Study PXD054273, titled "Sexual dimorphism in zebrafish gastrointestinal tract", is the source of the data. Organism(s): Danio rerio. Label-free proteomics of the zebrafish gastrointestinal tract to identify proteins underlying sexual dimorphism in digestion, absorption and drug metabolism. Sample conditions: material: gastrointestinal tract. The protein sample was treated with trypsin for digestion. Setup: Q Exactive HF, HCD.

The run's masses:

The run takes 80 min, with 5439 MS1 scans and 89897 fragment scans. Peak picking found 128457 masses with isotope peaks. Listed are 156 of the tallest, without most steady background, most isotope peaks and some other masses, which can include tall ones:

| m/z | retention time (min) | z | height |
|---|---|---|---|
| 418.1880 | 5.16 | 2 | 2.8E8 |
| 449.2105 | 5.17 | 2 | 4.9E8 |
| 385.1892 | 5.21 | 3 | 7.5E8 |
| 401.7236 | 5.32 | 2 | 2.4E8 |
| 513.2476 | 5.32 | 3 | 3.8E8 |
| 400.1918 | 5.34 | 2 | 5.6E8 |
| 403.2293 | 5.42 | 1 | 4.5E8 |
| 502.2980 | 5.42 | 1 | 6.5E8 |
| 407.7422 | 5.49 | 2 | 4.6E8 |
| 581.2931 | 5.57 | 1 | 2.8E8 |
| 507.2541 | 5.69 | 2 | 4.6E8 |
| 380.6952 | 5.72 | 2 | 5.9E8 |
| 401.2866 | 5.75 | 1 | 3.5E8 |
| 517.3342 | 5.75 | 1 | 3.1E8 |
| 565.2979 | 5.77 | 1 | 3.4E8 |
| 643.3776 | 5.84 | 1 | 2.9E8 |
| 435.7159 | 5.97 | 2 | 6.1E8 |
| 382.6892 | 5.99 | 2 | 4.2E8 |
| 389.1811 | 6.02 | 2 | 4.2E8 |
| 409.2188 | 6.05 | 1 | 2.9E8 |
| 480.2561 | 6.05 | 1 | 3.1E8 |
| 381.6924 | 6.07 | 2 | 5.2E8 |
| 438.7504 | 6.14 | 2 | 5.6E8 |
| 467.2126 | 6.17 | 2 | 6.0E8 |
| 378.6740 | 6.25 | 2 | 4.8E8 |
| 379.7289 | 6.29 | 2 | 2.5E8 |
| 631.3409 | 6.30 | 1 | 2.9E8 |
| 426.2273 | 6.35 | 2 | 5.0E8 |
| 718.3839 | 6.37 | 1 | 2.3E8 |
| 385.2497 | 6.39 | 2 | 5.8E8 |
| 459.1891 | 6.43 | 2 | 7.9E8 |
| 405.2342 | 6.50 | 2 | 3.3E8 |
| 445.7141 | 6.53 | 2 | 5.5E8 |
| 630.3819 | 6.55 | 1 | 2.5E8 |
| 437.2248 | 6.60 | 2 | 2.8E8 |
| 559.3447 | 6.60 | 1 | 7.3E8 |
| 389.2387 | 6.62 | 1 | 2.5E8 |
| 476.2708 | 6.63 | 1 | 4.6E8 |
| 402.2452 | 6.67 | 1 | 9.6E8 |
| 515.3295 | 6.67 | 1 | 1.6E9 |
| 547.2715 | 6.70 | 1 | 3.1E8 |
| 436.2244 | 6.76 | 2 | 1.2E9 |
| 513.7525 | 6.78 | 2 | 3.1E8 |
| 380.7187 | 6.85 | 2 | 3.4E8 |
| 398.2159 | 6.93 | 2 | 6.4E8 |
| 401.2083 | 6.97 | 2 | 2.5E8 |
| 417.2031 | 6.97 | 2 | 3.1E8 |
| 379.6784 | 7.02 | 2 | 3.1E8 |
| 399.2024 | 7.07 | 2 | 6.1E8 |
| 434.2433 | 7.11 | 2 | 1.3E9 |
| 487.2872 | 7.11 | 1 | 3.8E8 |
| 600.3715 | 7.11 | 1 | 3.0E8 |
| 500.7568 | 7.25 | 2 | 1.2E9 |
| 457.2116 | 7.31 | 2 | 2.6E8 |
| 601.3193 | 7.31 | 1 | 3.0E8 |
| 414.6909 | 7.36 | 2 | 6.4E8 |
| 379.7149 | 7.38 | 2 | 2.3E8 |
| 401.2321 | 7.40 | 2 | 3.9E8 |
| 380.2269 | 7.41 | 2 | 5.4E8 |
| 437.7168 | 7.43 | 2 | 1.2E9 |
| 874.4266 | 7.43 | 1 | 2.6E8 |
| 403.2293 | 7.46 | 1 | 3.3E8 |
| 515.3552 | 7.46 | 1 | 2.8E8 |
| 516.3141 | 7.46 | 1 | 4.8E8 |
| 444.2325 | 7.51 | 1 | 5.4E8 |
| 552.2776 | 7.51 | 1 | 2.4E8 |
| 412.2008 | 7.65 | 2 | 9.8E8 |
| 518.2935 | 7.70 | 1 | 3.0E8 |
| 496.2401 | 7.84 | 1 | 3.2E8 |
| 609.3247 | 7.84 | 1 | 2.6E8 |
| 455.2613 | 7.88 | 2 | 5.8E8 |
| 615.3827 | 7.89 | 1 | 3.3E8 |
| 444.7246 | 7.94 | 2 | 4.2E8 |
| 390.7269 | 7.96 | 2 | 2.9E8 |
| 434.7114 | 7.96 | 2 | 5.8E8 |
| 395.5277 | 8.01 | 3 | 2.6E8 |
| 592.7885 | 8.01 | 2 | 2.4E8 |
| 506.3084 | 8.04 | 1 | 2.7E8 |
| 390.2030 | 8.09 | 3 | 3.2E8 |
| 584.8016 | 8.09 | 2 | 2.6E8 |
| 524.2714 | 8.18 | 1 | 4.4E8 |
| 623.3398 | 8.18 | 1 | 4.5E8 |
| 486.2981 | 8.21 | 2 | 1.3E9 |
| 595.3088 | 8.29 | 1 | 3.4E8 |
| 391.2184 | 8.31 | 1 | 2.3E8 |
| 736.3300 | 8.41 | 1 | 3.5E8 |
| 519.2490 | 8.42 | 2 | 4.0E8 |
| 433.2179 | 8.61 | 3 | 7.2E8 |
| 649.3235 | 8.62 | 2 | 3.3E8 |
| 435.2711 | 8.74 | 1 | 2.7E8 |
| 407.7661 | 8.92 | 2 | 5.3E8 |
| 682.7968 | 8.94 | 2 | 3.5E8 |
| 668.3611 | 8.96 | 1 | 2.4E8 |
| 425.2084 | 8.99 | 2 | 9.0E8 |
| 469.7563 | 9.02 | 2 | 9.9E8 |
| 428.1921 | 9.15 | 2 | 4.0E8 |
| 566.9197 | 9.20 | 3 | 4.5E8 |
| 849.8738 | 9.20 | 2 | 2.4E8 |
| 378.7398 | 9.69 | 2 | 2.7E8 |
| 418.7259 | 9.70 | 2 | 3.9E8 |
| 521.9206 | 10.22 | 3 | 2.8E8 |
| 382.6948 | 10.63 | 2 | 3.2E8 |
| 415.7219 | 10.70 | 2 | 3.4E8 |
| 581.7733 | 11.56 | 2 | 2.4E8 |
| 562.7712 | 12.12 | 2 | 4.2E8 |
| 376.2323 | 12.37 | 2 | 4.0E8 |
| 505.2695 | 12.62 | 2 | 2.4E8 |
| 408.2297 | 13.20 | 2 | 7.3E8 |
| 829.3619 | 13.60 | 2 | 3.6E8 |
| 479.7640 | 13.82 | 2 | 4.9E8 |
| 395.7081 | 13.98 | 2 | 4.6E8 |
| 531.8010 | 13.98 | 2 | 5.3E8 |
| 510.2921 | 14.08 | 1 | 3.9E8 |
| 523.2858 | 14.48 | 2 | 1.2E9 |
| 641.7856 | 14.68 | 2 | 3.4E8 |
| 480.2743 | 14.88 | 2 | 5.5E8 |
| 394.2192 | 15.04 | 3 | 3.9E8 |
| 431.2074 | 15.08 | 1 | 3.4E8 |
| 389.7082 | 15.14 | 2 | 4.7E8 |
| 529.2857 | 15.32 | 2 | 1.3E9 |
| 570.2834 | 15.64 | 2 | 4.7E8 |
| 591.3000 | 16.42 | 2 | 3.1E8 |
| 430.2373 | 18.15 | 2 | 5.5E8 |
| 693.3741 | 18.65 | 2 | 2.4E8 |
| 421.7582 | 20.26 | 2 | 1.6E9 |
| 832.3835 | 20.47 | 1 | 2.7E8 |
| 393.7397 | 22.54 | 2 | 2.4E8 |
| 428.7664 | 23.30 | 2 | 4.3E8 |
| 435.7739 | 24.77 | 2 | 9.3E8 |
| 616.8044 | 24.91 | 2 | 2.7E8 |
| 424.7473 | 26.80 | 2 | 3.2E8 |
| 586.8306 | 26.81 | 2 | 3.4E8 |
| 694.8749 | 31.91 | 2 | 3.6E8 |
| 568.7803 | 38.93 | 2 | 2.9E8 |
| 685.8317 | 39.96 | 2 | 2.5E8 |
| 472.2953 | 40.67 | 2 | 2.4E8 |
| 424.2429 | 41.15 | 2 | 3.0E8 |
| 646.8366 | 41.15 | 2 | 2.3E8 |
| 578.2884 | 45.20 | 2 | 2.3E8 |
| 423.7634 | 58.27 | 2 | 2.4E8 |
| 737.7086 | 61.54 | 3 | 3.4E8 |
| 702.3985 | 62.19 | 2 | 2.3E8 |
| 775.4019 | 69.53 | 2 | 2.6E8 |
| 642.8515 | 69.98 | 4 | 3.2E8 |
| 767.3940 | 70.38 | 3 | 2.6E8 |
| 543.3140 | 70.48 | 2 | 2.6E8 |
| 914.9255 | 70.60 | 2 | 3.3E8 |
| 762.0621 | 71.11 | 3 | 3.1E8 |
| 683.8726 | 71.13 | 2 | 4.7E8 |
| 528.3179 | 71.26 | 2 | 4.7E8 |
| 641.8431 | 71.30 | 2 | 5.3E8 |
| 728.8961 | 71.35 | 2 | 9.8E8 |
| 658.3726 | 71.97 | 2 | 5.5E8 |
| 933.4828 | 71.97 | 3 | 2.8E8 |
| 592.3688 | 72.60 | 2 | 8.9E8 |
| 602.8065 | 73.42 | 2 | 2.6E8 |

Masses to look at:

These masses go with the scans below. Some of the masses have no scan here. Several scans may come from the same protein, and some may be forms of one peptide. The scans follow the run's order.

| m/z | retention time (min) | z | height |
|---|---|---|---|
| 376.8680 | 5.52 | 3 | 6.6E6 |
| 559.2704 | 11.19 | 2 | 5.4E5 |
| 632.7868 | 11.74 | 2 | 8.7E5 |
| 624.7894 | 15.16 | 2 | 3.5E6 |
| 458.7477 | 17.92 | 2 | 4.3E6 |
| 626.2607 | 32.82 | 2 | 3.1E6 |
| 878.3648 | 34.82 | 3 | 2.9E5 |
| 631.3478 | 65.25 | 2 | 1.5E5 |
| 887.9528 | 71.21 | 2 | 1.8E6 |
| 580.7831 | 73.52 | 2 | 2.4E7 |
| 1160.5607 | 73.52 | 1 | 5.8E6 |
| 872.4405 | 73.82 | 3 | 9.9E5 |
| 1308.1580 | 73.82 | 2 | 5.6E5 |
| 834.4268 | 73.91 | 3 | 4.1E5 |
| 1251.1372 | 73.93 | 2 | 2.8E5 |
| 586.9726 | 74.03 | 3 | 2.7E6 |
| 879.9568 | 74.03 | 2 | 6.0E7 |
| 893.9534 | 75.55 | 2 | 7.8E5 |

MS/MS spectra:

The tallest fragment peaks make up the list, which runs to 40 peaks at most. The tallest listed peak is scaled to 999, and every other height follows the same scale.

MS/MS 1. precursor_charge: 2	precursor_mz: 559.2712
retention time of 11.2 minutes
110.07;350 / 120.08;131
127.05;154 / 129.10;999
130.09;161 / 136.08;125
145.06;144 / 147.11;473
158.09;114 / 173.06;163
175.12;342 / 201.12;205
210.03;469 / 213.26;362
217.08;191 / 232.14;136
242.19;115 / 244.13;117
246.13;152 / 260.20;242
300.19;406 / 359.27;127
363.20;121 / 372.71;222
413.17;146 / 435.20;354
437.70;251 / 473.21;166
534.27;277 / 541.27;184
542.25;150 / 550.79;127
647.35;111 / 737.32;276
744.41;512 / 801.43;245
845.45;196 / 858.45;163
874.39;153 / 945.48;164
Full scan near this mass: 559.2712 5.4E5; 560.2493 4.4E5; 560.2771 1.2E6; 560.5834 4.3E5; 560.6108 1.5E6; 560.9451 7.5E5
Rank 1: GDSGGPLVC(+57.02)QK, 0.99
Protein: chymotrypsin (ctrb.3, Q561U4)
Fragment annotation: 147.11 [y1], 435.20 [y3], 534.27 [y4], 647.35 [y5], 744.41 [y6], 372.71 [y6(2+)], 801.43 [y7], 858.45 [y8], 945.48 [y9], 173.06 [b2], 129.10 [y1-H2O], 130.09 [y1-NH3], 145.06 [a2]

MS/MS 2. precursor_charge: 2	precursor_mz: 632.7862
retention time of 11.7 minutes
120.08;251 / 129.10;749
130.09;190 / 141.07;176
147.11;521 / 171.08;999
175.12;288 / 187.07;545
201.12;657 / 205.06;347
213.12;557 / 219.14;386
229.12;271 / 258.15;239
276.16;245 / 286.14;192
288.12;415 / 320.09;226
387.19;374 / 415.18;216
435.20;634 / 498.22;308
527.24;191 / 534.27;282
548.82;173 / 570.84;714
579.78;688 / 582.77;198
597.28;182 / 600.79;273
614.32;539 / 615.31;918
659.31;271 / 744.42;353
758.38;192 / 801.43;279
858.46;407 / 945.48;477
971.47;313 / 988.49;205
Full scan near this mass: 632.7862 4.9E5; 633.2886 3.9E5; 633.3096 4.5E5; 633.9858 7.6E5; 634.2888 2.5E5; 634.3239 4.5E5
Compared with scan 1, the neutral mass is about 147.03 Da heavier. Recurring here: that scan's y1, y3, y4, y6, y7, y8 and y9. Moved by the same mass: that scan's b2 to 320.09 (b3 here).
Rank 1: M(+15.99)GDSGGPLVC(+57.02)QK, 0.99
Protein: chymotrypsin (ctrb.3, Q561U4)
Fragment annotation: 147.11 [y1], 435.20 [y3], 534.27 [y4], 744.42 [y6], 801.43 [y7], 858.46 [y8], 945.48 [y9], 205.06 [b2], 320.09 [b3], 129.10 [y1-H2O], 130.09 [y1-NH3], 258.15 [y2-NH3], 141.07 [b2-CH4SO], 600.79 [precursor-CH4SO(2+)]

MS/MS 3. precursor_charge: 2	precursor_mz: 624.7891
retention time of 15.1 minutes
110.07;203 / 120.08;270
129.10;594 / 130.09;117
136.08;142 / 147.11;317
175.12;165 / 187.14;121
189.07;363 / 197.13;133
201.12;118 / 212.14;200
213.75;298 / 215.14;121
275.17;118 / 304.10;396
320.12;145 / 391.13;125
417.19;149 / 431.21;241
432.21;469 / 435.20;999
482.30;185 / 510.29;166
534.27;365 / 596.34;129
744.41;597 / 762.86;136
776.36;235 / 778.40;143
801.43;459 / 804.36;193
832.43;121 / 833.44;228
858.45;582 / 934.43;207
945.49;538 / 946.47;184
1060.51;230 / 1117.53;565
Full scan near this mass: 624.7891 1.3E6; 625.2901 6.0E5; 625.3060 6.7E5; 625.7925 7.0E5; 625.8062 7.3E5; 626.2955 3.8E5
Compared with scan 2, this peptide measures about 15.99 Da lighter. The peaks in common include that scan's y1, y3, y4, y6, y7, y8 and y9. Shifted by that mass: that scan's b2 to 189.07, b3 to 304.10.
Rank 1: MGDSGGPLVC(+57.02)QK, 0.99
Protein: chymotrypsin (ctrb.3, Q561U4)
Fragment annotation: 147.11 [y1], 275.17 [y2], 435.20 [y3], 534.27 [y4], 744.41 [y6], 801.43 [y7], 858.45 [y8], 945.49 [y9], 1060.51 [y10], 1117.53 [y11], 189.07 [b2], 304.10 [b3], 391.13 [b4], 129.10 [y1-H2O], 130.09 [y1-NH3], 417.19 [y3-H2O]

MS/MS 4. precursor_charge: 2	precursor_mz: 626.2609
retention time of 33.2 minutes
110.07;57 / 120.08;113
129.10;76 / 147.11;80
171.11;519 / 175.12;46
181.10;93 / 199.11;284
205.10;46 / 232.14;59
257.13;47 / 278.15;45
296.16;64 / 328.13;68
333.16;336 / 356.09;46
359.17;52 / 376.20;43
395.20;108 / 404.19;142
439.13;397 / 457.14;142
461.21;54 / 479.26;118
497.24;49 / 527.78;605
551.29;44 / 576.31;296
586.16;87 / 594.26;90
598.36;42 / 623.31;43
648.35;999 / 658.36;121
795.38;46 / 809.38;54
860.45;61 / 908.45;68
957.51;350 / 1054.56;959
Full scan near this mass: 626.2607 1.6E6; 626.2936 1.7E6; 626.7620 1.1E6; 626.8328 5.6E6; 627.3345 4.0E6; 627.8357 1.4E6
Rank 1: C(+39.99)DPTM(+15.99)PGVYGR, 0.75; anything else, 0.25
Protein: chymotrypsin (ctrb.3, Q561U4), if the peptide is right
Fragment annotation: 175.12 [y1], 232.14 [y2], 395.20 [y3], 551.29 [y5], 648.35 [y6], 795.38 [y7], 497.24 [y9(2+)], 356.09 [b3], 457.14 [b4], 439.13 [b4-H2O], 586.16 [b5-H2O], 594.26 [precursor-CH4SO(2+)]

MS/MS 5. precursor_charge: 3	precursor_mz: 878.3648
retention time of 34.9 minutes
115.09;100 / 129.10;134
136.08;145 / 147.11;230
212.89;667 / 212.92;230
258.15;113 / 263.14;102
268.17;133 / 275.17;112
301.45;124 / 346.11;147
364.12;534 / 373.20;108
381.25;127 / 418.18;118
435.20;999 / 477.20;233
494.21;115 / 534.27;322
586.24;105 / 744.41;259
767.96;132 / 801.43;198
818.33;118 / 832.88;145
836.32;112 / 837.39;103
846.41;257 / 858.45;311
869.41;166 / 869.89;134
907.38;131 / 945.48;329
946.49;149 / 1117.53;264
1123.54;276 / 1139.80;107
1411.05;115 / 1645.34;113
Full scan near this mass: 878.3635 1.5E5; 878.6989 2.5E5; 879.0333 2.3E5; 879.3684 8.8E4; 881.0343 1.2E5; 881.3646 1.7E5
Relative to scan 2, the neutral mass is about 1368.51 Da heavier. Shared peaks include that scan's y1, y3, y4, y6, y7, y8 and y9.
Rank 1: DTM(+15.99)IC(+57.02)AGAAGASSC(+57.02)M(+15.99)GDSGGPLVC(+57.02)QK, 0.90
Protein: chymotrypsin (ctrb.3, Q561U4)
Fragment annotation: 147.11 [y1], 275.17 [y2], 435.20 [y3], 534.27 [y4], 744.41 [y6], 801.43 [y7], 858.45 [y8], 945.48 [y9], 1117.53 [y11], 364.12 [b3], 477.20 [b4], 836.32 [b8], 129.10 [y1-H2O], 258.15 [y2-NH3], 418.18 [y3-NH3], 346.11 [b3-H2O], 818.33 [b8-H2O], 268.17 [internal-GPL]

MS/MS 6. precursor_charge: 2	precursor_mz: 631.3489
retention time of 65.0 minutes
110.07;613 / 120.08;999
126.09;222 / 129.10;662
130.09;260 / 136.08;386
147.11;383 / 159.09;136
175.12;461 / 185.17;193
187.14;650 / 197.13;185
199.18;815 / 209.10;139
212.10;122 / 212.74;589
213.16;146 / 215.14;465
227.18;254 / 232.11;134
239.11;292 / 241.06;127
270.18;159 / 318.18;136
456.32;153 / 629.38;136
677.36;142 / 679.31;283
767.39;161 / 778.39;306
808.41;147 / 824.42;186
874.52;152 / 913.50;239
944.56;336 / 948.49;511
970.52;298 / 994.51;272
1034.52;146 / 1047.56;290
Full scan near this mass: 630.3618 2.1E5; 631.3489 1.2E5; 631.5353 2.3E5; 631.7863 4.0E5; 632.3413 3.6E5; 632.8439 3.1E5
Rank 1: TLVGIVSWGSSR, 0.99
Protein: chymotrypsin (ctrb.3, Q561U4)
Fragment annotation: 175.12 [y1], 679.31 [y6], 778.39 [y7], 948.49 [y9], 1047.56 [y10], 215.14 [b2], 913.50 [b9], 197.13 [b2-H2O], 187.14 [a2], 270.18 [internal-LVG], 159.09 [imm. W]

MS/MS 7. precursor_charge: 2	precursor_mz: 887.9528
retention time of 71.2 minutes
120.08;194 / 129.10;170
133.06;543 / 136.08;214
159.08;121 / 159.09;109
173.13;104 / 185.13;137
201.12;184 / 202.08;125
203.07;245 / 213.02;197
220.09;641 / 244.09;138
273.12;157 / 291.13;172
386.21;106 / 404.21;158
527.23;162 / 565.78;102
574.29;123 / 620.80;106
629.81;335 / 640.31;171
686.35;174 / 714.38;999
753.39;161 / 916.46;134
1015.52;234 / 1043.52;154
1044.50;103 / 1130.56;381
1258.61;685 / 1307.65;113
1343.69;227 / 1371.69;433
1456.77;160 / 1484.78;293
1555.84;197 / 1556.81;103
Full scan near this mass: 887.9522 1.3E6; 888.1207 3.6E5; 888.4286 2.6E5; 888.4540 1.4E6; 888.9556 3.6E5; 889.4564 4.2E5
Rank 1: VTELRDW(+15.99)VDQILASN, 0.75; anything else, 0.25
Protein: chymotrypsin (ctrb.3, Q561U4), if the peptide is right
Fragment annotation: 133.06 [y1], 220.09 [y2], 291.13 [y3], 404.21 [y4], 201.12 [b2], 714.38 [b6], 916.46 [b7], 1015.52 [b8], 1130.56 [b9], 565.78 [b9(2+)], 1258.61 [b10], 629.81 [b10(2+)], 1371.69 [b11], 686.35 [b11(2+)], 1484.78 [b12], 202.08 [y2-H2O], 203.07 [y2-NH3], 273.12 [y3-H2O], 386.21 [y4-H2O], 1043.52 [y9-H2O], 1044.50 [y9-NH3], 620.80 [b10-H2O(2+)], 173.13 [a2], 1343.69 [a11], 159.08 [internal-AS], 185.13 [internal-LA], 244.09 [internal-DQ], 159.09 [imm. W]

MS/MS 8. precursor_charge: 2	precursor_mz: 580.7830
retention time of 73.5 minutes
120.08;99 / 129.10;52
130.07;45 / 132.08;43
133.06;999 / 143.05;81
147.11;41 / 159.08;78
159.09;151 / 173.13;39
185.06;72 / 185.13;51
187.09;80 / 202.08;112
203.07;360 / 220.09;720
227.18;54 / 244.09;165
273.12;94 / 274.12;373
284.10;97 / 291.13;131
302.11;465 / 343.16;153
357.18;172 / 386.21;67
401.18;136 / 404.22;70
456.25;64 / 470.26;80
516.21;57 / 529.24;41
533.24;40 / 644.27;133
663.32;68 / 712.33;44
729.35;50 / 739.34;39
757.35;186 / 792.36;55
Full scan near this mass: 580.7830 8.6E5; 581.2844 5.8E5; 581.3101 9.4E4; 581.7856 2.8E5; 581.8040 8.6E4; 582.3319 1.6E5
Rank 1: DWVDQILASN, 0.99
Protein: chymotrypsin (ctrb.3, Q561U4)
Fragment annotation: 133.06 [y1], 220.09 [y2], 291.13 [y3], 404.22 [y4], 302.11 [b2], 401.18 [b3], 516.21 [b4], 644.27 [b5], 757.35 [b6], 202.08 [y2-H2O], 203.07 [y2-NH3], 273.12 [y3-H2O], 386.21 [y4-H2O], 284.10 [b2-H2O], 739.34 [b6-H2O], 274.12 [a2], 729.35 [a6], 159.08 [internal-AS], 185.13 [internal-LA], 227.18 [internal-IL], 244.09 [internal-DQ], 343.16 [internal-VDQ], 357.18 [internal-DQI], 456.25 [internal-VDQI], 470.26 [internal-DQIL], 529.24 [internal-WVDQ], 159.09 [imm. W]

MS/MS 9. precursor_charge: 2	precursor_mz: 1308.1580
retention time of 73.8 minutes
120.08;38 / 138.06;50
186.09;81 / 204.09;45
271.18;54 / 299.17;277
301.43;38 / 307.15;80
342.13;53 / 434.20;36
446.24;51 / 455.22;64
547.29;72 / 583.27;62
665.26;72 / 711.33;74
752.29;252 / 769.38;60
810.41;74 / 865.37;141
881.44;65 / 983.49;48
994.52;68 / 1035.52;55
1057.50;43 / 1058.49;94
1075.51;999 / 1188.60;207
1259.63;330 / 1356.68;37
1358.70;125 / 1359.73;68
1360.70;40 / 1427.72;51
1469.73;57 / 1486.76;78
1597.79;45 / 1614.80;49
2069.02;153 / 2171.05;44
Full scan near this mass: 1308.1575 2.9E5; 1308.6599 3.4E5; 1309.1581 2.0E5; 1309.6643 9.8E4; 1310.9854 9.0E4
Rank 1: NALFTPDELQQVALPLLSNEDC(+57.02)K, 0.99
Protein: chymotrypsin (ctrb.3, Q561U4)
Fragment annotation: 307.15 [y2], 665.26 [y5], 752.29 [y6], 865.37 [y7], 1075.51 [y9], 1188.60 [y10], 1259.63 [y11], 1358.70 [y12], 1486.76 [y13], 1614.80 [y14], 2069.02 [y18], 186.09 [b2], 299.17 [b3], 446.24 [b4], 547.29 [b5], 1356.68 [b12], 1427.72 [b13], 1057.50 [y9-H2O], 1058.49 [y9-NH3], 1469.73 [y13-NH3], 1597.79 [y14-NH3], 983.49 [b9-H2O], 271.18 [a3], 342.13 [internal-PDE], 455.22 [internal-PDEL], 583.27 [internal-PDELQ], 711.33 [internal-PDELQQ], 120.08 [imm. F]

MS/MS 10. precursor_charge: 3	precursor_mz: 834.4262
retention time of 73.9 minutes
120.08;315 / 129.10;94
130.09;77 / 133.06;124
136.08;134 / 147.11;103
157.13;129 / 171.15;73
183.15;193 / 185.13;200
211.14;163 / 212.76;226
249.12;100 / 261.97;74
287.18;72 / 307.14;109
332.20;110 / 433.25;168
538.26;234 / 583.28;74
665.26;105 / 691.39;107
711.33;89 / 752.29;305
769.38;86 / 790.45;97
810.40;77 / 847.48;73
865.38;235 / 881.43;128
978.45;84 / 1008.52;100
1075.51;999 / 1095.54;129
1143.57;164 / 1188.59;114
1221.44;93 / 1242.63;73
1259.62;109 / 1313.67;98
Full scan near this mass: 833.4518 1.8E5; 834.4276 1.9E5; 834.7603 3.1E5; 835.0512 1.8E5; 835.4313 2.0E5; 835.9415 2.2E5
Compared with scan 9, the neutral mass is about 114.04 Da lighter. Shared peaks include scan 9's y2, y5, y6, y7, y9, y10 and y11. Shifted by that mass: that scan's b3 to 185.13 (b2 here), b4 to 332.20 (b3 here), b5 to 433.25 (b4 here), b12 to 1242.63 (b11 here), b13 to 1313.67 (b12 here).
Rank 1: ALFTPDELQQVALPLLSNEDC(+57.02)K, 0.99
Protein: chymotrypsin (ctrb.3, Q561U4)
Fragment annotation: 147.11 [y1], 307.14 [y2], 665.26 [y5], 752.29 [y6], 865.38 [y7], 978.45 [y8], 1075.51 [y9], 538.26 [y9(2+)], 1188.59 [y10], 1259.62 [y11], 185.13 [b2], 332.20 [b3], 433.25 [b4], 1143.57 [b10], 1242.63 [b11], 1313.67 [b12], 129.10 [y1-H2O], 130.09 [y1-NH3], 157.13 [a2], 183.15 [internal-LP-CO], 211.14 [internal-LP], 249.12 [internal-FT], 583.28 [internal-PDELQ], 711.33 [internal-PDELQQ], 120.08 [imm. F]

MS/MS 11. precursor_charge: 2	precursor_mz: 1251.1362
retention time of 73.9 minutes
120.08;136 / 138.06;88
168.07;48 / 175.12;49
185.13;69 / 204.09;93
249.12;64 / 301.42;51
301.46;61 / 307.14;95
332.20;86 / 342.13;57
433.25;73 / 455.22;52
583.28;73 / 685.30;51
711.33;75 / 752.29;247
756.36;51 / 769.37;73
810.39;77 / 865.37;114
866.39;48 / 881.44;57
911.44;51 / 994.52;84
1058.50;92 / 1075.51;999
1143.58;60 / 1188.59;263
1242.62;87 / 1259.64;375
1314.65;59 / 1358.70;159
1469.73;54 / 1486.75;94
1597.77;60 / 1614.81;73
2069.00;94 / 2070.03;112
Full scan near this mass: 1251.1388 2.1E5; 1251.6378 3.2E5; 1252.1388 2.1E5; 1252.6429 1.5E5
The same neutral mass as scan 10, in a different charge state and at about the same time. Recurring here: that scan's b10, b11, y2, y6, y7, y9, y10 and y11.
Rank 1: ALFTPDELQQVALPLLSNEDC(+57.02)K, 0.99
Protein: chymotrypsin (ctrb.3, Q561U4)
Fragment annotation: 307.14 [y2], 752.29 [y6], 865.37 [y7], 1075.51 [y9], 1188.59 [y10], 1259.64 [y11], 1358.70 [y12], 1486.75 [y13], 1614.81 [y14], 2069.00 [y18], 185.13 [b2], 332.20 [b3], 433.25 [b4], 1143.58 [b10], 1242.62 [b11], 1058.50 [y9-NH3], 1469.73 [y13-NH3], 1597.77 [y14-NH3], 756.36 [b7-H2O], 249.12 [internal-FT], 342.13 [internal-PDE], 455.22 [internal-PDEL], 583.28 [internal-PDELQ], 711.33 [internal-PDELQQ], 120.08 [imm. F]

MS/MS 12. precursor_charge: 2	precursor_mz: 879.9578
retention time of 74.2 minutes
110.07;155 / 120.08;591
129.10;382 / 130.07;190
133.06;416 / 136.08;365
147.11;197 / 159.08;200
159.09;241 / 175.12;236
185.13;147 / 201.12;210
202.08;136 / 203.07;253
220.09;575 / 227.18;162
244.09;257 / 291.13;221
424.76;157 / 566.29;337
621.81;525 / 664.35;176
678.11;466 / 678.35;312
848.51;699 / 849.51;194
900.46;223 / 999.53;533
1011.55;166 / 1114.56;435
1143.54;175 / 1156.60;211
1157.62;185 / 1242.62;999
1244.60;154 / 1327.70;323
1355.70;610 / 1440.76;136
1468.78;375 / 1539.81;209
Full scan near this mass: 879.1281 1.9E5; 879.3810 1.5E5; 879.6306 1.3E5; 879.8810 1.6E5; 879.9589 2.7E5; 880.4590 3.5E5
Relative to scan 8, the neutral mass is about 598.35 Da heavier. Shared peaks include that scan's y1, y2 and y3. Shifted by that mass: that scan's b2 to 900.46 (b7 here), b3 to 999.53 (b8 here), b4 to 1114.56 (b9 here), b5 to 1242.62 (b10 here), b6 to 1355.70 (b11 here).
Rank 1: VTELRDWVDQILASN, 0.99
Protein: chymotrypsin (ctrb.3, Q561U4)
Fragment annotation: 133.06 [y1], 220.09 [y2], 291.13 [y3], 201.12 [b2], 900.46 [b7], 999.53 [b8], 1114.56 [b9], 1242.62 [b10], 621.81 [b10(2+)], 1355.70 [b11], 678.35 [b11(2+)], 1468.78 [b12], 1539.81 [b13], 202.08 [y2-H2O], 203.07 [y2-NH3], 1143.54 [y10-NH3], 1327.70 [a11], 159.08 [internal-AS], 185.13 [internal-LA], 227.18 [internal-IL], 244.09 [internal-DQ], 159.09 [imm. W]

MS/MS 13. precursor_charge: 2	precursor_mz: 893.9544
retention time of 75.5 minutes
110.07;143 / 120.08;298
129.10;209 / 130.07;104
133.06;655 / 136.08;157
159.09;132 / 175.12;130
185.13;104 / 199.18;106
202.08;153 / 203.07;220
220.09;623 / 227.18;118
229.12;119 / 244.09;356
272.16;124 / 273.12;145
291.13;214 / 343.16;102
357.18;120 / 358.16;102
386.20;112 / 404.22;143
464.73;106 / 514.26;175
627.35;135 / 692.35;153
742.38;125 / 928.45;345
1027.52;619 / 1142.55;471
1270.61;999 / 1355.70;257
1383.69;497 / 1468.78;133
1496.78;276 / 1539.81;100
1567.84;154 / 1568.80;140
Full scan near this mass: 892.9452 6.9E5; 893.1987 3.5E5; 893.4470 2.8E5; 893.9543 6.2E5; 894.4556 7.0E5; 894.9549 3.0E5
Compared with scan 12, the neutral mass is about 27.99 Da heavier. Recurring here: scan 12's y1, y2 and y3. Moved by the same mass: that scan's b2 to 229.12, b7 to 928.45, b8 to 1027.52, b9 to 1142.55, b10 to 1270.61.
Rank 1: (+27.99)-VTELRDWVDQILASN, 0.70; VT(+27.99)ELRDWVDQILASN, 0.15; anything else, 0.15
Positional isomers that this scan does not fully resolve.
Protein: chymotrypsin (ctrb.3, Q561U4)
Fragment annotation (best match): 133.06 [y1], 220.09 [y2], 291.13 [y3], 404.22 [y4], 229.12 [b2], 358.16 [b3], 627.35 [b5], 742.38 [b6], 928.45 [b7], 464.73 [b7(2+)], 1027.52 [b8], 514.26 [b8(2+)], 1142.55 [b9], 1270.61 [b10], 1383.69 [b11], 692.35 [b11(2+)], 1496.78 [b12], 202.08 [y2-H2O], 203.07 [y2-NH3], 273.12 [y3-H2O], 386.20 [y4-H2O], 1355.70 [a11], 1468.78 [a12], 185.13 [internal-LA], 199.18 [internal-IL-CO], 227.18 [internal-IL], 244.09 [internal-DQ], 272.16 [internal-LAS], 343.16 [internal-VDQ], 357.18 [internal-DQI], 159.09 [imm. W]

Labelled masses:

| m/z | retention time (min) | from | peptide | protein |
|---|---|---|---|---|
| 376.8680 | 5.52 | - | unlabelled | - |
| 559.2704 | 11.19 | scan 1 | GDSGGPLVC(+57.02)QK | ctrb.3 |
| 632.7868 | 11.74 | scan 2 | M(+15.99)GDSGGPLVC(+57.02)QK | ctrb.3 |
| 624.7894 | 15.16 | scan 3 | MGDSGGPLVC(+57.02)QK | ctrb.3 |
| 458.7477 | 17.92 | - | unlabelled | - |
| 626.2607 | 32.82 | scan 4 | C(+39.99)DPTM(+15.99)PGVYGR (uncertain) | ctrb.3, if the peptide is right |
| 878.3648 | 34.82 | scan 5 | DTM(+15.99)IC(+57.02)AGAAGASSC(+57.02)M(+15.99)GDSGGPLVC(+57.02)QK | ctrb.3 |
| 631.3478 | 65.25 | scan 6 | TLVGIVSWGSSR | ctrb.3 |
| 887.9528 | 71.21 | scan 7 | VTELRDW(+15.99)VDQILASN (uncertain) | ctrb.3, if the peptide is right |
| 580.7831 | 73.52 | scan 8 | DWVDQILASN | ctrb.3 |
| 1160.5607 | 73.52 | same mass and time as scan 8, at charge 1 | DWVDQILASN | ctrb.3 |
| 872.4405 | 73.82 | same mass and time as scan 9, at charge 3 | NALFTPDELQQVALPLLSNEDC(+57.02)K | ctrb.3 |
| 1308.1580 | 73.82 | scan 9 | NALFTPDELQQVALPLLSNEDC(+57.02)K | ctrb.3 |
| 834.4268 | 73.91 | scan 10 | ALFTPDELQQVALPLLSNEDC(+57.02)K | ctrb.3 |
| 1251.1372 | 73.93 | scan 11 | ALFTPDELQQVALPLLSNEDC(+57.02)K | ctrb.3 |
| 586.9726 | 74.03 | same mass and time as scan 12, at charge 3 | VTELRDWVDQILASN | ctrb.3 |
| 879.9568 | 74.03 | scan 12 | VTELRDWVDQILASN | ctrb.3 |
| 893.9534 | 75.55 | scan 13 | (+27.99)-VTELRDWVDQILASN (site uncertain) | ctrb.3 |

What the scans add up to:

- Scans 1, 2, 3, 5, 6, 8, 9, 10, 11, 12 and 13: 8 peptides of chymotrypsin (ctrb.3, Q561U4). These scans cover residues 167-189, 198-223, 228-239 and 251-265 of its 265 residues. Scans 4 and 7 may belong here too.